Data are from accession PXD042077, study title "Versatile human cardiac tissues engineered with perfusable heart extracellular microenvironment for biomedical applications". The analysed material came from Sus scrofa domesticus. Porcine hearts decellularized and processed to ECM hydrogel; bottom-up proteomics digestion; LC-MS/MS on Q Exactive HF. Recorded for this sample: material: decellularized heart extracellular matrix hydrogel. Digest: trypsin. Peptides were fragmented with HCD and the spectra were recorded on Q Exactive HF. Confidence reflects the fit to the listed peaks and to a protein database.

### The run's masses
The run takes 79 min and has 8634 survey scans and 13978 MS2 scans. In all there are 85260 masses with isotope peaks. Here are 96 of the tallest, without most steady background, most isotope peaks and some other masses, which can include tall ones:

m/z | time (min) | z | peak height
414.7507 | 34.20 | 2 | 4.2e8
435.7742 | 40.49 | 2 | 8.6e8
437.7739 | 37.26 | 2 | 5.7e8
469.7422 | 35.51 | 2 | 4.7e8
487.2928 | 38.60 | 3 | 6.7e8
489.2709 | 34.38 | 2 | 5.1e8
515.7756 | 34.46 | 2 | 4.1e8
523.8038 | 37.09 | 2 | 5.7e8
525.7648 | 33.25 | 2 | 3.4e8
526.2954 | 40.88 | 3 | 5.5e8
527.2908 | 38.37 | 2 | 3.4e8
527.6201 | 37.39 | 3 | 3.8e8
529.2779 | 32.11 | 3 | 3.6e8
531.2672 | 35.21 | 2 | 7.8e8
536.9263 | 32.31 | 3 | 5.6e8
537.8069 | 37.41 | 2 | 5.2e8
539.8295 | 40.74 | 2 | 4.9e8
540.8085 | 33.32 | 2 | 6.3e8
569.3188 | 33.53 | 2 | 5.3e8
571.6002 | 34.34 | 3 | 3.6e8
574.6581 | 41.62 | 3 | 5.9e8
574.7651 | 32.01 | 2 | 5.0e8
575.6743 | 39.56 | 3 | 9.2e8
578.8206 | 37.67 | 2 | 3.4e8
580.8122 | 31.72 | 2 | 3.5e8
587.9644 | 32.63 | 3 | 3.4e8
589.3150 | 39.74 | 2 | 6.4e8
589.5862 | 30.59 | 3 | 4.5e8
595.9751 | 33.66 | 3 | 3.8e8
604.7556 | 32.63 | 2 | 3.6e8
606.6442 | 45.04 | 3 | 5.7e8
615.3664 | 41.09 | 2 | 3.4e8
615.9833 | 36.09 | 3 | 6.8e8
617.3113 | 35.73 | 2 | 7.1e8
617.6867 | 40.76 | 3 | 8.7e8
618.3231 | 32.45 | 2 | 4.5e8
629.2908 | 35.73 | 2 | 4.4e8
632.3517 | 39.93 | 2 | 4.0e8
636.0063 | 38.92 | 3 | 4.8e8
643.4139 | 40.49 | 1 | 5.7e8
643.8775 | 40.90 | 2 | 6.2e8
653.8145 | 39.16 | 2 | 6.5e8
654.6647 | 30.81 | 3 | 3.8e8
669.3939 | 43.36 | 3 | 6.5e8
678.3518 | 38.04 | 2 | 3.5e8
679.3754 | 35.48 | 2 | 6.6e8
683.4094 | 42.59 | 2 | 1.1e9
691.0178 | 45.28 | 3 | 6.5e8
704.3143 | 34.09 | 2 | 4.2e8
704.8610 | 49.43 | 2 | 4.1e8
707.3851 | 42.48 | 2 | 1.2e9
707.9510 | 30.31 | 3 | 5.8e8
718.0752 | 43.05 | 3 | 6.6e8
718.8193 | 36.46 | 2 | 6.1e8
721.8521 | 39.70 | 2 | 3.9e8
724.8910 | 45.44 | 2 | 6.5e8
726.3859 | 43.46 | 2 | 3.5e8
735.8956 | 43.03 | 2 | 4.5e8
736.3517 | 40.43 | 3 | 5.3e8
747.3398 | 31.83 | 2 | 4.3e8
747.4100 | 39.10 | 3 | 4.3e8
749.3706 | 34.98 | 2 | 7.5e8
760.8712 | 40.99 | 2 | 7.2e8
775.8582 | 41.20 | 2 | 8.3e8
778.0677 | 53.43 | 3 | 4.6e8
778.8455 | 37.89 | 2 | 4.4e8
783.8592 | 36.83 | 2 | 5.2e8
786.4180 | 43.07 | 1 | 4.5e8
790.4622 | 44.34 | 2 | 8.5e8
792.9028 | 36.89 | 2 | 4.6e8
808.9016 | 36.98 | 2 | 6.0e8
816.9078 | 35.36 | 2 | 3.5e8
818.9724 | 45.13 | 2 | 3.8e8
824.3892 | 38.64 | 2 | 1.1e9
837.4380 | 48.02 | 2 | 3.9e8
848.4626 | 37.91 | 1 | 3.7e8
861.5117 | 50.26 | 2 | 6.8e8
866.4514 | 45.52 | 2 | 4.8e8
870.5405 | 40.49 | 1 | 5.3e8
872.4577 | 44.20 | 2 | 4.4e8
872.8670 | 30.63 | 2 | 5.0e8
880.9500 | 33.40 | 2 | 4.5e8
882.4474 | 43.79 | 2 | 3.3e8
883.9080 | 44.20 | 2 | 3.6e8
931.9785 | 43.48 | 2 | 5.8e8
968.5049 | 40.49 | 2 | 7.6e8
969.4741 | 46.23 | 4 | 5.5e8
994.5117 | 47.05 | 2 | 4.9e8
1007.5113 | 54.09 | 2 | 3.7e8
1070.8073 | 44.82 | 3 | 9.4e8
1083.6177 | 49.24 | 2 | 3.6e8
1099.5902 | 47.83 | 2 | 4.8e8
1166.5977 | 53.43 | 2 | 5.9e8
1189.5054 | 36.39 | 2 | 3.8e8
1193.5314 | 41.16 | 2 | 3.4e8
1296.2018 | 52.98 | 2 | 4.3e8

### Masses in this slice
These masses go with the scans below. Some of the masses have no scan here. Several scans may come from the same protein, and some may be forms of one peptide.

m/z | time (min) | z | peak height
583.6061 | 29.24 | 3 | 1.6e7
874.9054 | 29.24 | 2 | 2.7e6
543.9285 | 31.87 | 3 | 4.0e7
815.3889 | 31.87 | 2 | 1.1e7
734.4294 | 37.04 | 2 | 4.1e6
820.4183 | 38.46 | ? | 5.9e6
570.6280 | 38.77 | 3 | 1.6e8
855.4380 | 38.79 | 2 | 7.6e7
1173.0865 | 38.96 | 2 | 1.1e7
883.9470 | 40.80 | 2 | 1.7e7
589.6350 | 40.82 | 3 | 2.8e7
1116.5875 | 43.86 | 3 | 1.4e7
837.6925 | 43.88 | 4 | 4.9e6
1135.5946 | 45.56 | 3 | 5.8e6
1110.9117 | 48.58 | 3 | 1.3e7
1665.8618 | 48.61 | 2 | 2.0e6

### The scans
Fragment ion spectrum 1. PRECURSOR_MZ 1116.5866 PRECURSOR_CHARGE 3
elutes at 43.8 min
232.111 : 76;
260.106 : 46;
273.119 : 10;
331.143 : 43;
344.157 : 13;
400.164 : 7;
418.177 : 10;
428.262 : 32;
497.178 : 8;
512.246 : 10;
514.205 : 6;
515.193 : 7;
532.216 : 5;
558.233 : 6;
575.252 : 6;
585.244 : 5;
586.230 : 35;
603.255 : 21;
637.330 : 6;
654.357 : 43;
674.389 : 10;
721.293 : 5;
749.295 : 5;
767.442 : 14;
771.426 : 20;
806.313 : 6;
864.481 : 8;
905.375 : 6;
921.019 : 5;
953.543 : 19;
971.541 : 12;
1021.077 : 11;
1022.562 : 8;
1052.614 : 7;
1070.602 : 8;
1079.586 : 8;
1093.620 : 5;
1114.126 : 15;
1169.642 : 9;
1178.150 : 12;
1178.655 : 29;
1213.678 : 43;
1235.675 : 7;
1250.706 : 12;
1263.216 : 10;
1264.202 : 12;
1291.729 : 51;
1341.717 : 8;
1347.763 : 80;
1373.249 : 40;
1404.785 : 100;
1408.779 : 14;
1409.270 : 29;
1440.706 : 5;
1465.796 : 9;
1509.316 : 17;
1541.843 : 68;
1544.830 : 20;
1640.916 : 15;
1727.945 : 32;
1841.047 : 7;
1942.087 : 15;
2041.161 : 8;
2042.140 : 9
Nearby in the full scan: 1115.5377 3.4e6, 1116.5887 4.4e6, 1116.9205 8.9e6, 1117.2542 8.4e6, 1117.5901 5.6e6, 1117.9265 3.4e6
Rank 1: C(+57.02)VASNAYGVAQSVVTLSVHGPPTVSVLPEGPVR
Estimated probability: 99%
From: Basement membrane-specific heparan sulfate proteoglycan core protein (A0A481BCW8)
Ion assignments:
232.111	a2
260.106	b2
273.119	internal-ASN
331.143	b3
344.157	internal-ASNA
400.164	b4-H2O
418.177	b4
428.262	y4
514.205	b5-H2O
515.193	b5-NH3
532.216	b5
585.244	b6-H2O
586.230	b6-NH3
603.255	b6
637.330	y6-NH3
654.357	y6
674.389	y13 2+
749.295	b7-NH3
767.442	y7
771.426	y15 2+
806.313	b8-NH3
864.481	y17 2+
905.375	b9-NH3
921.019	y18 2+
953.543	y9
971.541	y19 2+
1021.077	y20 2+
1052.614	y10
1070.602	y21 2+
1114.126	y22 2+
1169.642	y23-NH3 2+
1178.150	y23 2+
1178.655	y23 2+ 13C
1213.678	y24 2+
1250.706	y12
1263.216	y25 2+
1291.729	y26 2+
1347.763	y13
1373.249	y27 2+
1404.785	y14
1408.779	y28 2+
1409.270	y28 2+ 13C
1465.796	y29 2+
1509.316	y30 2+
1541.843	y15
1544.830	y31 2+
1640.916	y16
1727.945	y17
1841.047	y18
1942.087	y19
2041.161	y20

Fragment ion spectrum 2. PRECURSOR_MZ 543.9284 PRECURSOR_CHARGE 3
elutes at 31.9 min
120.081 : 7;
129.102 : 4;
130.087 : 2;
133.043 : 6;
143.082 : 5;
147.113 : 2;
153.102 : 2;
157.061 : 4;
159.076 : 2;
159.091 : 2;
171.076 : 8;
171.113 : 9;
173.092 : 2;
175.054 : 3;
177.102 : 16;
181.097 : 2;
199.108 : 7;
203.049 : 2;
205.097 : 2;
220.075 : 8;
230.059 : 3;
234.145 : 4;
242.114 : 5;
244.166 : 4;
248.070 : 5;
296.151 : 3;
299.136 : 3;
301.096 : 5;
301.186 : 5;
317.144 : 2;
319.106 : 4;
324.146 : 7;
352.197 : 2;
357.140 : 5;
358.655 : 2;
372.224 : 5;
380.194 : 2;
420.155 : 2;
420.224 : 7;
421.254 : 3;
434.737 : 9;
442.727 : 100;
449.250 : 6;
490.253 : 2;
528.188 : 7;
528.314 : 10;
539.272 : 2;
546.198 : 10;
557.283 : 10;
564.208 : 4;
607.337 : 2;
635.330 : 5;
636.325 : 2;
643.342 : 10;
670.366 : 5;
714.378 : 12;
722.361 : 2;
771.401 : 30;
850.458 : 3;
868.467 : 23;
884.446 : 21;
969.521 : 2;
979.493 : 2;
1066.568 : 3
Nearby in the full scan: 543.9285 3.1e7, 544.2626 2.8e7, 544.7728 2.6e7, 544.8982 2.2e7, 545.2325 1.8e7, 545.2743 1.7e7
Rank 1: C(+57.02)SATGSPTPTIHWSK
Estimated probability: 99%
From: Basement membrane-specific heparan sulfate proteoglycan core protein (A0A481BCW8)
Ion assignments:
129.102	y1-H2O
130.087	y1-NH3
133.043	a1
147.113	y1
159.091	imm. W
220.075	a2
230.059	b2-H2O
234.145	y2
242.114	internal-GSP
248.070	b2
301.096	b3-H2O
317.144	internal-SATG
319.106	b3
352.197	internal-TIH
420.155	b4
420.224	y3
434.737	y7 2+
449.250	internal-PTIH
539.272	y4-H2O
546.198	b6-H2O
557.283	y4
564.208	b6
635.330	internal-PTIHW
670.366	y5
722.361	internal-PTIHWS
850.458	y7-H2O
868.467	y7
969.521	y8
1066.568	y9

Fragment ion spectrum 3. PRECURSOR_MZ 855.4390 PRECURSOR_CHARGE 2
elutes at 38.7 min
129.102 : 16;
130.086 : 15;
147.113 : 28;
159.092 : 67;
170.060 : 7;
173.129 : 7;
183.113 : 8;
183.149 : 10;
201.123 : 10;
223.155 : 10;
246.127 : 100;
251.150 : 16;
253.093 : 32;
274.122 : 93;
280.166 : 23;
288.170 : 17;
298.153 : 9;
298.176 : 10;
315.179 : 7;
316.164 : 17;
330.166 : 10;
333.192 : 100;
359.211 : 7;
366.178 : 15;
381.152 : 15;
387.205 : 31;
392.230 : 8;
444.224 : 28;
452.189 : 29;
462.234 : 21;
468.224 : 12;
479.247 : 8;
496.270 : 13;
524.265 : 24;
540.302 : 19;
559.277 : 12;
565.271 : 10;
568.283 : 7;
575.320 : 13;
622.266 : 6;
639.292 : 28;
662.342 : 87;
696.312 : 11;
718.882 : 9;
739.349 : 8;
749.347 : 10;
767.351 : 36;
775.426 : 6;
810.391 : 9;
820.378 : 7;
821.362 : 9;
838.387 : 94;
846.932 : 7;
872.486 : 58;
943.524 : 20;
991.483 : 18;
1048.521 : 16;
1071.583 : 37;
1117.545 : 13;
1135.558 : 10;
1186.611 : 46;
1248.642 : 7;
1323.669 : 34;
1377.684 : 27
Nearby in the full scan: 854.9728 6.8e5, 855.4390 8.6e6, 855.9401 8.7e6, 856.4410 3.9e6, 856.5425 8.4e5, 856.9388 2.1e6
Rank 1: C(+57.02)LIHDGAAPISLEWK
Estimated probability: 99%
From: Basement membrane-specific heparan sulfate proteoglycan core protein (A0A481BCW8)
Ion assignments:
129.102	y1-H2O
130.086	y1-NH3
147.113	y1
159.092	imm. W
173.129	internal-IS-CO
183.113	internal-IS-H2O
201.123	internal-IS
223.155	internal-IH-CO
246.127	a2
251.150	internal-IH
253.093	internal-HD
274.122	b2
280.166	internal-PIS-H2O
298.176	internal-PIS
315.179	y2-H2O
316.164	y2-NH3
330.166	internal-SLE
333.192	y2
359.211	a3
366.178	internal-IHD
381.152	internal-HDGA
387.205	b3
444.224	y3-H2O
462.234	y3
468.224	b9 2+
496.270	a4
524.265	b4
540.302	internal-PISLE
559.277	b11-H2O 2+
568.283	b11 2+
575.320	y4
639.292	b5
696.312	b6
718.882	y13 2+
749.347	b7-H2O
767.351	b7
810.391	a8
820.378	b8-H2O
838.387	b8
846.932	prec-NH3 2+
872.486	y7
943.524	y8
1048.521	b10
1071.583	y10
1117.545	b11-H2O
1135.558	b11
1186.611	y11
1248.642	b12
1323.669	y12
1377.684	b13

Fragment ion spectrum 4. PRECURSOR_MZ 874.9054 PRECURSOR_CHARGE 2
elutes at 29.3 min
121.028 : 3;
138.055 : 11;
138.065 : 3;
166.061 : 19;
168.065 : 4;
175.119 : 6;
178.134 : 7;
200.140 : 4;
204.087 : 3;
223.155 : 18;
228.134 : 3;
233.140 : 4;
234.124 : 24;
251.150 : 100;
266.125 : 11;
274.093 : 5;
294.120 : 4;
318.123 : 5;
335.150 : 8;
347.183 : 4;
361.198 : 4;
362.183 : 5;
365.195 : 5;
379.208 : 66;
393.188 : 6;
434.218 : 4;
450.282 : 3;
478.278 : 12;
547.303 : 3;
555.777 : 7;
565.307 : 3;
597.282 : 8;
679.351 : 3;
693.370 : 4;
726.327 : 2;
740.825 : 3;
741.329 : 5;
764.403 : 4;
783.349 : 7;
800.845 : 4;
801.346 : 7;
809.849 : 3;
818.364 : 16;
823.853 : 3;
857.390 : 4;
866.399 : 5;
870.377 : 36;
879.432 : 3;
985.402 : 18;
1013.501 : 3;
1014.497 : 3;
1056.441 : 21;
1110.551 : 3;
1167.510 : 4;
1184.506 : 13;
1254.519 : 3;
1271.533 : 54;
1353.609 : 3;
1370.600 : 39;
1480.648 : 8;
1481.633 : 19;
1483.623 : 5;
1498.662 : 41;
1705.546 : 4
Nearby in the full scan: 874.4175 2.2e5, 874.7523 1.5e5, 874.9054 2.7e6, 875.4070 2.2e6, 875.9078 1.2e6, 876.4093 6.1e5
Rank 1: LHQVSQADSGEYVC(+57.02)R
Estimated probability: 99%
From: Basement membrane-specific heparan sulfate proteoglycan core protein (A0A481BCW8)
Ion assignments:
175.119	y1
200.140	internal-QV-CO
223.155	a2
228.134	internal-QV
233.140	b2-H2O
251.150	b2
266.125	internal-HQ
318.123	y2-NH3
335.150	y2
361.198	b3-H2O
362.183	b3-NH3
365.195	internal-HQV
379.208	b3
434.218	y3
450.282	a4
478.278	b4
547.303	b5-H2O
565.307	b5
597.282	y4
693.370	b6
726.327	y5
740.825	y13-H2O 2+
741.329	y13-H2O 2+ 13C
764.403	b7
783.349	y6
809.849	y14-NH3 2+
818.364	y14 2+
866.399	prec-NH3 2+
870.377	y7
879.432	b8
985.402	y8
1056.441	y9
1184.506	y10
1271.533	y11
1370.600	y12
1480.648	y13-H2O
1481.633	y13-NH3
1498.662	y13

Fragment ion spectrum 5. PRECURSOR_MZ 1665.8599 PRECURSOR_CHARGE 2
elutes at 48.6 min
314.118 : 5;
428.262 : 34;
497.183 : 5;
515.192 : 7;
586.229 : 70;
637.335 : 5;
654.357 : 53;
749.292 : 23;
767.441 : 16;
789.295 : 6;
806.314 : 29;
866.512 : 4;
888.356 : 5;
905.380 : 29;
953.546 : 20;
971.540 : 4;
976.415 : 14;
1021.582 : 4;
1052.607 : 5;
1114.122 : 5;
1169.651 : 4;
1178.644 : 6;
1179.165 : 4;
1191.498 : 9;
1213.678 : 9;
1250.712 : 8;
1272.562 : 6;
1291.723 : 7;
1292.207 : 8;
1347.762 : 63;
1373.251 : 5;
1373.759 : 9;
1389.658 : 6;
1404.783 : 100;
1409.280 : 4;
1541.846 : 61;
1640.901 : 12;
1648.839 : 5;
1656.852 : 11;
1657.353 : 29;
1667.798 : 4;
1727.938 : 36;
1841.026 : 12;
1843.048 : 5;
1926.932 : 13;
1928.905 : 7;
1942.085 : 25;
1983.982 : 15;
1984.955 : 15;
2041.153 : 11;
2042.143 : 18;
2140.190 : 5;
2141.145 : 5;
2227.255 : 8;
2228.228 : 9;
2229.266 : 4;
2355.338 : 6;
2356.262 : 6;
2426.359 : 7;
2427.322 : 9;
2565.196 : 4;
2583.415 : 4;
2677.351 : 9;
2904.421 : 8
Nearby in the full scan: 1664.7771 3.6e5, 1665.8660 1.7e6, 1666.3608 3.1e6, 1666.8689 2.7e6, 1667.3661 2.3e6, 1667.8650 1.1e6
Compared with scan 1, the neutral mass is about 17.03 Da lighter. The peaks in common include that scan's y18, y19, y19 2+, y20, y22 2+, y24 2+, y26 2+ and y27 2+. Moved by the same mass: that scan's b3 to 314.118, b5 to 515.192, b6 to 586.229.
Rank 1: C(+39.99)VASNAYGVAQSVVTLSVHGPPTVSVLPEGPVR
Estimated probability: 70%
From: Basement membrane-specific heparan sulfate proteoglycan core protein (A0A481BCW8), if the peptide is right
Ion assignments:
314.118	b3
428.262	y4
497.183	b5-H2O
515.192	b5
586.229	b6
637.335	y6-NH3
654.357	y6
749.292	b7
767.441	y7
789.295	b8-NH3
806.314	b8
866.512	y8
888.356	b9-NH3
905.380	b9
953.546	y9
971.540	y19 2+
976.415	b10
1052.607	y10
1114.122	y22 2+
1169.651	y23-NH3 2+
1191.498	b12
1213.678	y24 2+
1250.712	y12
1272.562	b13-H2O
1291.723	y26 2+
1347.762	y13
1373.251	y27 2+
1373.759	y27 2+ 13C
1389.658	b14
1404.783	y14
1541.846	y15
1640.901	y16
1656.852	prec-H2O 2+
1657.353	prec-NH3 2+
1727.938	y17
1841.026	y18
1926.932	b19
1942.085	y19
1983.982	b20
2041.153	y20
2042.143	y20 13C
2140.190	y21
2227.255	y22
2355.338	y23
2426.359	y24
2677.351	b27

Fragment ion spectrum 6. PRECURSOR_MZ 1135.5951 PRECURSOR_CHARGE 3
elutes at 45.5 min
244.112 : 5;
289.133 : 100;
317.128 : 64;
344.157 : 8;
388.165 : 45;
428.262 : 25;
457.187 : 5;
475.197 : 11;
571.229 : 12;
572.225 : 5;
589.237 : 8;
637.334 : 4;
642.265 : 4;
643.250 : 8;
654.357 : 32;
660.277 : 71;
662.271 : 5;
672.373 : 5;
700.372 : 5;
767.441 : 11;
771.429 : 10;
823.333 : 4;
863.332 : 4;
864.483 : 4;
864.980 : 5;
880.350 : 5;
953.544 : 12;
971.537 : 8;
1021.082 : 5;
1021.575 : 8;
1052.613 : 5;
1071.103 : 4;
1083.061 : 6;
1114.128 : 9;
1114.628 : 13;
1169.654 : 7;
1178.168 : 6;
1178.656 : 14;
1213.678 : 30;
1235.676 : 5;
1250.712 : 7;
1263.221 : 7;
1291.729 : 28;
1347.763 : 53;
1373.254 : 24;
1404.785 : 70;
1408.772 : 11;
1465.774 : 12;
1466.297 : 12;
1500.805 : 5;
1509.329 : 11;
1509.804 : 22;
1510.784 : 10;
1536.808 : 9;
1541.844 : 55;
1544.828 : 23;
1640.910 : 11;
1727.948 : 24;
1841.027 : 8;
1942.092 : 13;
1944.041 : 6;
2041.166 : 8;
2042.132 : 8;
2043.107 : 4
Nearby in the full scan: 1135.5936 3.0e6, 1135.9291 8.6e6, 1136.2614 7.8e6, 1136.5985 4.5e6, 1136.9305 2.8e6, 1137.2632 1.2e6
Compared with scan 1, this peptide measures about 57.03 Da heavier. Recurring here: that scan's y23 2+, y24 2+, y25 2+, y26 2+, y27 2+, y28 2+, y29 2+ and y31 2+. Shifted by that mass: that scan's b2 to 317.128, b3 to 388.165, b4 to 475.197, b5 to 589.237, b6 to 660.277.
Rank 1: (+57.02)-C(+57.02)VASNAYGVAQSVVTLSVHGPPTVSVLPEGPVR
Estimated probability: 75%
From: Basement membrane-specific heparan sulfate proteoglycan core protein (A0A481BCW8), if the peptide is right
Ion assignments:
289.133	a2
317.128	b2
344.157	internal-ASNA
388.165	b3
428.262	y4
457.187	b4-H2O
475.197	b4
571.229	b5-H2O
589.237	b5
637.334	y6-NH3
642.265	b6-H2O
643.250	b6-NH3
654.357	y6
660.277	b6
767.441	y7
771.429	y15 2+
823.333	b7
863.332	b8-NH3
864.483	y17 2+
864.980	y17 2+ 13C
953.544	y9
971.537	y19 2+
1021.082	y20 2+
1021.575	y20 2+ 13C
1052.613	y10
1114.128	y22 2+
1114.628	y22 2+ 13C
1169.654	y23-NH3 2+
1178.168	y23 2+
1213.678	y24 2+
1250.712	y12
1263.221	y25 2+
1291.729	y26 2+
1347.763	y13
1373.254	y27 2+
1404.785	y14
1408.772	y28 2+
1465.774	y29 2+
1500.805	y30-NH3 2+
1541.844	y15
1544.828	y31 2+
1640.910	y16
1727.948	y17
1841.027	y18
1942.092	y19
2041.166	y20

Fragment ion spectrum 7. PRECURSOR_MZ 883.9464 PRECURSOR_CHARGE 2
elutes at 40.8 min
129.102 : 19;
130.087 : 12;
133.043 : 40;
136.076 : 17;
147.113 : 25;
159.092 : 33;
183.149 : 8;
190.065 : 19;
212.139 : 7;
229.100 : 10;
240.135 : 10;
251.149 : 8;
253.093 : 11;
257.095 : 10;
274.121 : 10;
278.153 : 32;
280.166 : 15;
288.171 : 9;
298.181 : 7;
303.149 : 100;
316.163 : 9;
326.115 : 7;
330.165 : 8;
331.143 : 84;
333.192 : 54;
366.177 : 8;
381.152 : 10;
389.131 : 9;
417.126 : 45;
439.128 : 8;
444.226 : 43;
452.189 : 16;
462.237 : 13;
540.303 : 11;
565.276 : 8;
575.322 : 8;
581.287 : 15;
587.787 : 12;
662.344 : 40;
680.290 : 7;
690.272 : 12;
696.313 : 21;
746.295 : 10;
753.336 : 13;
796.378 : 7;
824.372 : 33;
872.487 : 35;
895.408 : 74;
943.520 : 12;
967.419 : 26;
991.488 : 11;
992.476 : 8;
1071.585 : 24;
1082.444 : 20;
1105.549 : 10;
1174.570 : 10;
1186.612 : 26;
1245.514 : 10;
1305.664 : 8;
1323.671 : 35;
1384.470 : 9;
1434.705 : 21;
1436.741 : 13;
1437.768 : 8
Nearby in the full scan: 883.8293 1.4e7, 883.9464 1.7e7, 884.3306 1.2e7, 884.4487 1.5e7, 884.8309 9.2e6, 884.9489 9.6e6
Against scan 3, the neutral mass is about 57.01 Da heavier. The peaks in common include scan 3's y2, y3, y4, y7, y8, y10, y11 and y12. Moved by the same mass: that scan's b2 to 331.143, b3 to 444.226, b4 to 581.287, b5 to 696.313, b6 to 753.336.
Rank 1: (+57.02)-C(+57.02)LIHDGAAPISLEWK
Estimated probability: 70%
From: Basement membrane-specific heparan sulfate proteoglycan core protein (A0A481BCW8), if the peptide is right
Ion assignments:
129.102	y1-H2O
130.087	y1-NH3
133.043	imm. C(cam)
147.113	y1
159.092	imm. W
190.065	a1
240.135	internal-AAP
251.149	internal-IH
253.093	internal-HD
303.149	a2
316.163	y2-NH3
330.165	internal-SLE
331.143	b2
333.192	y2
366.177	internal-IHD
381.152	internal-HDGA
444.226	b3
462.237	y3
540.303	internal-PISLE
575.322	y4
581.287	b4
587.787	b11-H2O 2+
696.313	b5
753.336	b6
796.378	a7
824.372	b7
872.487	y7
895.408	b8
943.520	y8
1071.585	y10
1105.549	b10
1174.570	b11-H2O
1186.612	y11
1305.664	b12
1323.671	y12
1434.705	b13
1436.741	y13

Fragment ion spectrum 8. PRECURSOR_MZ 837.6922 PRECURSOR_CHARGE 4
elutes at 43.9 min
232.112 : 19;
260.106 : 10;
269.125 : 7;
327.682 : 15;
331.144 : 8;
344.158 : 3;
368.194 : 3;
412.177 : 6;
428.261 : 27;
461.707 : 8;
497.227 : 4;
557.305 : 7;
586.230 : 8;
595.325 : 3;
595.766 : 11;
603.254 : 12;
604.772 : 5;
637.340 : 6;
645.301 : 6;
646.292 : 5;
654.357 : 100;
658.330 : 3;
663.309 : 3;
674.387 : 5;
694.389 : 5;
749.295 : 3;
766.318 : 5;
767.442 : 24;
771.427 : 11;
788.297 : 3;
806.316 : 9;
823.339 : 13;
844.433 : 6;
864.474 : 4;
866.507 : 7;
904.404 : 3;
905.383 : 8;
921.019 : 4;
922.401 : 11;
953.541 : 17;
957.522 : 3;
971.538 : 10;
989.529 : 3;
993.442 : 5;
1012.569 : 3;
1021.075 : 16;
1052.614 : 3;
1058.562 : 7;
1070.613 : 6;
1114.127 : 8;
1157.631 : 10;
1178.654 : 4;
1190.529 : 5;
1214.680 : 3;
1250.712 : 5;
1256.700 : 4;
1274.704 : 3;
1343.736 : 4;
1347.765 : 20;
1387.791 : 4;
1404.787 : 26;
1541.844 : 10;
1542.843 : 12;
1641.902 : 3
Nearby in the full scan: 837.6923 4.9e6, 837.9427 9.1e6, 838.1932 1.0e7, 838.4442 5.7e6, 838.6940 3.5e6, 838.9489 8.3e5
Same neutral mass as scan 1, at another charge and at about the same time. Recurring here: that scan's y15, y15 2+, y17 2+, y18 2+, y19 2+, y20 2+, y21 2+ and y22 2+.
Rank 1: C(+57.02)VASNAYGVAQSVVTLSVHGPPTVSVLPEGPVR
Estimated probability: 99%
From: Basement membrane-specific heparan sulfate proteoglycan core protein (A0A481BCW8)
Ion assignments:
232.112	a2
260.106	b2
327.682	y6 2+
331.144	b3
344.158	internal-ASNA
428.261	y4
557.305	y5
586.230	b6-NH3
603.254	b6
654.357	y6
674.387	y13 2+
694.389	y14-NH3 2+
749.295	b7-NH3
766.318	b7
767.442	y7
771.427	y15 2+
806.316	b8-NH3
823.339	b8
864.474	y17 2+
866.507	y8
904.404	b9-H2O
905.383	b9-NH3
921.019	y18 2+
922.401	b9
953.541	y9
971.538	y19 2+
993.442	b10
1012.569	y20-NH3 2+
1021.075	y20 2+
1052.614	y10
1070.613	y21 2+
1114.127	y22 2+
1190.529	b12-H2O
1250.712	y12
1347.765	y13
1404.787	y14
1541.844	y15
1542.843	y15 13C

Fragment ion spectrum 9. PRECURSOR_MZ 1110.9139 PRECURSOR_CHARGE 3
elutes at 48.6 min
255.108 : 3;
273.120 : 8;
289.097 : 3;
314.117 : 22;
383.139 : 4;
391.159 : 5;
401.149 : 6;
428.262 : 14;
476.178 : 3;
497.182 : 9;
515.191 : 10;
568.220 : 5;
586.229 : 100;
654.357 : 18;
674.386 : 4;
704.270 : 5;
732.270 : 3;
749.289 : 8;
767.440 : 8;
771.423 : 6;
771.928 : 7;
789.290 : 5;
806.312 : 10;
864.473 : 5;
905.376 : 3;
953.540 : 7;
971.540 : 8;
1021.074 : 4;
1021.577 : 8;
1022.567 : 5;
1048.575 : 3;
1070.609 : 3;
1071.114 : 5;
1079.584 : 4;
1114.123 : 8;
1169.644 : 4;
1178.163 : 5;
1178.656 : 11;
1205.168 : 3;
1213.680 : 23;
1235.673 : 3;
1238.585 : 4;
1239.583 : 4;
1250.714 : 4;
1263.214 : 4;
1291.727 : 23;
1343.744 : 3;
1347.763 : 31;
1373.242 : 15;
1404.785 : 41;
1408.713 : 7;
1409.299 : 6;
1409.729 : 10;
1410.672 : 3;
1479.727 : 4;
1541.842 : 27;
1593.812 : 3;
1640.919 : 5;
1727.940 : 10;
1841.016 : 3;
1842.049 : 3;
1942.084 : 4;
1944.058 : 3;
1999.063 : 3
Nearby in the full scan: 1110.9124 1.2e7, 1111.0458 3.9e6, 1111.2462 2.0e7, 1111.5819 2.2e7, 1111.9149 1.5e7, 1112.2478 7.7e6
Against scan 1, the neutral mass is about 17.02 Da lighter. Shared peaks include that scan's y20 2+, y21 2+, y22 2+, y23 2+, y24 2+, y25 2+, y26 2+ and y27 2+. Moved by the same mass: that scan's b3 to 314.117, b4 to 401.149, b5 to 515.191, b6 to 586.229.
Rank 1: C(+39.99)VASNAYGVAQSVVTLSVHGPPTVSVLPEGPVR
Estimated probability: 70%
From: Basement membrane-specific heparan sulfate proteoglycan core protein (A0A481BCW8), if the peptide is right
Ion assignments:
255.108	internal-ASN-H2O
273.120	internal-ASN
314.117	b3
383.139	b4-H2O
401.149	b4
428.262	y4
497.182	b5-H2O
515.191	b5
568.220	b6-H2O
586.229	b6
654.357	y6
674.386	y13 2+
732.270	b7-NH3
749.289	b7
767.440	y7
771.423	y15 2+
771.928	y15 2+ 13C
789.290	b8-NH3
806.312	b8
864.473	y17 2+
905.376	b9
953.540	y9
971.540	y19 2+
1021.074	y20 2+
1021.577	y20 2+ 13C
1070.609	y21 2+
1071.114	y21 2+ 13C
1114.123	y22 2+
1169.644	y23-NH3 2+
1178.163	y23 2+
1178.656	y23 2+ 13C
1205.168	y24-NH3 2+
1213.680	y24 2+
1250.714	y12
1263.214	y25 2+
1291.727	y26 2+
1347.763	y13
1373.242	y27 2+
1404.785	y14
1541.842	y15
1640.919	y16
1727.940	y17
1841.016	y18
1942.084	y19

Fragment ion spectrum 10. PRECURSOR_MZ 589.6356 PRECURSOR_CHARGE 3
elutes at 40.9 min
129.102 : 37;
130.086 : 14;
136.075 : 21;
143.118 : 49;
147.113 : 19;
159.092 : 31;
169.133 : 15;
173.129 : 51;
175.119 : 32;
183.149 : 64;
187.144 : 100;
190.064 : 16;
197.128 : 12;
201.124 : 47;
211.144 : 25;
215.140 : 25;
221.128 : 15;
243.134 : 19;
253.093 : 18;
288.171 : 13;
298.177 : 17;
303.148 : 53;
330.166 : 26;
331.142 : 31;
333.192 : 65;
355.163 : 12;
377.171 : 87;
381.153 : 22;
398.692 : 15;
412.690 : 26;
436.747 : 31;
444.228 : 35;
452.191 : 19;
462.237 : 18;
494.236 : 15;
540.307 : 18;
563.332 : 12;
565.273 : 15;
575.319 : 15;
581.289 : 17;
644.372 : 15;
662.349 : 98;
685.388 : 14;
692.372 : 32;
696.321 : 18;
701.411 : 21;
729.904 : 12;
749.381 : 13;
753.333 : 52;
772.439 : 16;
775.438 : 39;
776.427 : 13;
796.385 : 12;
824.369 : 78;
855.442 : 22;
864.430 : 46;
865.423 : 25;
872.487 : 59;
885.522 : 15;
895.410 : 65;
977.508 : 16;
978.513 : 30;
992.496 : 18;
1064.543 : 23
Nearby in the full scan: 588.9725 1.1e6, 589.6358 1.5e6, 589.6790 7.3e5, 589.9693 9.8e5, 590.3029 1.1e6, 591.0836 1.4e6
Relative to scan 3, the neutral mass is about 57.02 Da heavier. Shared peaks include scan 3's y1, y2, y3, y4 and y7. Shifted by that mass: that scan's b2 to 331.142, b3 to 444.228, b4 to 581.289, b5 to 696.321, b6 to 753.333.
Rank 1: (+57.02)-C(+57.02)LIHDGAAPISLEWK
Estimated probability: 75%
From: Basement membrane-specific heparan sulfate proteoglycan core protein (A0A481BCW8), if the peptide is right
Ion assignments:
129.102	y1-H2O
130.086	y1-NH3
147.113	y1
159.092	imm. W
173.129	internal-IS-CO
183.149	internal-PI-CO
190.064	a1
201.124	internal-IS
211.144	internal-PI
215.140	internal-LE-CO
243.134	internal-LE
253.093	internal-HD
298.177	internal-PIS
303.148	a2
330.166	internal-SLE
331.142	b2
333.192	y2
377.171	b6 2+
381.153	internal-HDGA
412.690	b7 2+
436.747	y7 2+
444.228	b3
462.237	y3
540.307	internal-PISLE
575.319	y4
581.289	b4
662.349	y5
696.321	b5
753.333	b6
775.438	y6
824.369	b7
872.487	y7
895.410	b8

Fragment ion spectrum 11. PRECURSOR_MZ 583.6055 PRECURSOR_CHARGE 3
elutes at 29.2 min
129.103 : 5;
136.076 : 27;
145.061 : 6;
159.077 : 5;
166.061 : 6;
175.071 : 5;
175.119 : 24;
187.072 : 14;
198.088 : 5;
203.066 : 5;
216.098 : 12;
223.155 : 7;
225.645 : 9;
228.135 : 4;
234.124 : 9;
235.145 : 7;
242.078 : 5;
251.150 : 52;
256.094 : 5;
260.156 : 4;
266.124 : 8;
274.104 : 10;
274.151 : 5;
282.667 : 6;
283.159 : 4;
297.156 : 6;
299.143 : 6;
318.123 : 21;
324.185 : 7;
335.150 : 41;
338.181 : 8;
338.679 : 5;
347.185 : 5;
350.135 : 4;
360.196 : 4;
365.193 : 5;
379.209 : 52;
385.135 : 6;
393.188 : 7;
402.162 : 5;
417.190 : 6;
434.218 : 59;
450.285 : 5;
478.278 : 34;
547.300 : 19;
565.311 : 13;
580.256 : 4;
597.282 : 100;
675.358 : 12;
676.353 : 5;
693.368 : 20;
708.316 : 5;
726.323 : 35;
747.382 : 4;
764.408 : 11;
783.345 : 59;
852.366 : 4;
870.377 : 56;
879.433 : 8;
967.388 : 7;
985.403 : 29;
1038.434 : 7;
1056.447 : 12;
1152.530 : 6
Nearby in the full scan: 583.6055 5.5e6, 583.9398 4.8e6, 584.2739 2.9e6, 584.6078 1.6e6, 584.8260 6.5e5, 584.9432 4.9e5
Same neutral mass as scan 4, in a different charge state and at about the same time. The peaks in common include scan 4's y2, y3, y4, y5, y6, y7, y8 and y9.
Rank 1: LHQVSQADSGEYVC(+57.02)R
Estimated probability: 99%
From: Basement membrane-specific heparan sulfate proteoglycan core protein (A0A481BCW8)
Ion assignments:
136.076	imm. Y
145.061	internal-SG
159.077	internal-AD-CO
175.071	internal-DS-CO
175.119	y1
187.072	internal-AD
198.088	internal-SQ-H2O
203.066	internal-DS
216.098	internal-SQ
223.155	a2
228.135	internal-QV
251.150	b2
256.094	internal-ADS-H2O
266.124	internal-HQ
274.104	internal-ADS
274.151	b5-H2O 2+
283.159	b5 2+
299.143	y4 2+
318.123	y2-NH3
335.150	y2
338.181	b6-H2O 2+
338.679	b6-NH3 2+
347.185	b6 2+
350.135	internal-GEY
365.193	internal-HQV
379.209	b3
402.162	internal-SQAD
417.190	y3-NH3
434.218	y3
450.285	a4
478.278	b4
547.300	b5-H2O
565.311	b5
580.256	y4-NH3
597.282	y4
675.358	b6-H2O
693.368	b6
708.316	y5-H2O
726.323	y5
747.382	b7-NH3
764.408	b7
783.345	y6
852.366	y7-H2O
870.377	y7
879.433	b8
967.388	y8-H2O
985.403	y8
1038.434	y9-H2O
1056.447	y9
1152.530	b11

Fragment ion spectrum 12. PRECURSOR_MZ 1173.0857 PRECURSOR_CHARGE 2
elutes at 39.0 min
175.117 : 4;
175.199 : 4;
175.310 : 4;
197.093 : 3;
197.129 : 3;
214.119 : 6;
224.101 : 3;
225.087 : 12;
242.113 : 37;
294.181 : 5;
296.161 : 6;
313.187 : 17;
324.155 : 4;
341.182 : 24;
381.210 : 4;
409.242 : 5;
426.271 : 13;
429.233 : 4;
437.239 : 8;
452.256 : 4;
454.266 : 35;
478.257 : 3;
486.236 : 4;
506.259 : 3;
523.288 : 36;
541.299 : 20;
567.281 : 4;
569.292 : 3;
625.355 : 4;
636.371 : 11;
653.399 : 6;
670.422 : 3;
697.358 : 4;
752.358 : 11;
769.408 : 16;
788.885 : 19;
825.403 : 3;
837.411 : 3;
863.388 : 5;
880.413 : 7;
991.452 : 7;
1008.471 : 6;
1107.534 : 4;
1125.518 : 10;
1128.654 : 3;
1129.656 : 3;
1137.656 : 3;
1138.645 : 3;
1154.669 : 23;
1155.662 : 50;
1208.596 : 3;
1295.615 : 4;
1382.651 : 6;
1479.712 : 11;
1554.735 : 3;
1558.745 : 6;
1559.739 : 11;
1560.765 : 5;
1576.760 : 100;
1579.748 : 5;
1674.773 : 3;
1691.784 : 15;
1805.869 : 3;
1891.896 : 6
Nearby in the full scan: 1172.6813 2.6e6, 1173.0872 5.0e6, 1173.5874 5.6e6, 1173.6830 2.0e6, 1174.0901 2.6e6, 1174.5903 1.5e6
Rank 1: (+57.02)-SPVISIDPPSSTVQQGQDASFK
Estimated probability: 70%
From: Basement membrane-specific heparan sulfate proteoglycan core protein (A0A481BCW8), if the peptide is right
Ion assignments:
197.129	internal-PV
214.119	a2
224.101	b2-H2O
242.113	b2
294.181	y2
313.187	a3
341.182	b3
381.210	y3
426.271	a4
429.233	internal-ISID
452.256	y4
454.266	b4
523.288	b5-H2O
541.299	b5
567.281	y5
569.292	internal-PPSSTV
625.355	internal-PVISID
636.371	b6-H2O
752.358	y7
769.408	b7
788.885	y15 2+
863.388	y8-NH3
880.413	y8
991.452	y9-NH3
1008.471	y9
1107.534	y10
1208.596	y11
1295.615	y12
1382.651	y13
1479.712	y14
1558.745	y15-H2O
1559.739	y15-NH3
1576.760	y15
1674.773	y16-NH3
1691.784	y16
1891.896	y18

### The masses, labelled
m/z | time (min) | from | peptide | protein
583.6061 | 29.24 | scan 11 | LHQVSQADSGEYVC(+57.02)R | Basement membrane-specific heparan sulfate proteoglycan core protein (A0A481BCW8)
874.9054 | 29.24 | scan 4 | LHQVSQADSGEYVC(+57.02)R | Basement membrane-specific heparan sulfate proteoglycan core protein (A0A481BCW8)
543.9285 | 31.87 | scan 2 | C(+57.02)SATGSPTPTIHWSK | Basement membrane-specific heparan sulfate proteoglycan core protein (A0A481BCW8)
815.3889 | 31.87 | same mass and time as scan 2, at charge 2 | C(+57.02)SATGSPTPTIHWSK | Basement membrane-specific heparan sulfate proteoglycan core protein (A0A481BCW8)
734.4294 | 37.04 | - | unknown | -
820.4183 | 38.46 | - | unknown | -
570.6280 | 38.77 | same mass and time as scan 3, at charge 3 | C(+57.02)LIHDGAAPISLEWK | Basement membrane-specific heparan sulfate proteoglycan core protein (A0A481BCW8)
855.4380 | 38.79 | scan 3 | C(+57.02)LIHDGAAPISLEWK | Basement membrane-specific heparan sulfate proteoglycan core protein (A0A481BCW8)
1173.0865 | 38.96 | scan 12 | (+57.02)-SPVISIDPPSSTVQQGQDASFK (uncertain) | Basement membrane-specific heparan sulfate proteoglycan core protein (A0A481BCW8), if the peptide is right
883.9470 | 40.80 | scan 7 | (+57.02)-C(+57.02)LIHDGAAPISLEWK (uncertain) | Basement membrane-specific heparan sulfate proteoglycan core protein (A0A481BCW8), if the peptide is right
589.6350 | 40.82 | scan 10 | (+57.02)-C(+57.02)LIHDGAAPISLEWK (uncertain) | Basement membrane-specific heparan sulfate proteoglycan core protein (A0A481BCW8), if the peptide is right
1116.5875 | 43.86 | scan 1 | C(+57.02)VASNAYGVAQSVVTLSVHGPPTVSVLPEGPVR | Basement membrane-specific heparan sulfate proteoglycan core protein (A0A481BCW8)
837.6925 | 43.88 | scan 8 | C(+57.02)VASNAYGVAQSVVTLSVHGPPTVSVLPEGPVR | Basement membrane-specific heparan sulfate proteoglycan core protein (A0A481BCW8)
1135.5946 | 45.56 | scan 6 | (+57.02)-C(+57.02)VASNAYGVAQSVVTLSVHGPPTVSVLPEGPVR (uncertain) | Basement membrane-specific heparan sulfate proteoglycan core protein (A0A481BCW8), if the peptide is right
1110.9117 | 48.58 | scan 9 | C(+39.99)VASNAYGVAQSVVTLSVHGPPTVSVLPEGPVR (uncertain) | Basement membrane-specific heparan sulfate proteoglycan core protein (A0A481BCW8), if the peptide is right
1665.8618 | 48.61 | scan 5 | C(+39.99)VASNAYGVAQSVVTLSVHGPPTVSVLPEGPVR (uncertain) | Basement membrane-specific heparan sulfate proteoglycan core protein (A0A481BCW8), if the peptide is right

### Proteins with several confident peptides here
- Scans 1, 2, 3, 4, 8 and 11: 4 peptides of Basement membrane-specific heparan sulfate proteoglycan core protein (A0A481BCW8). These scans cover residues 2991-3005, 3056-3070, 3104-3136 and 3245-3259 of its 4403 residues. Scans 5, 6, 7, 9, 10 and 12 may belong here too.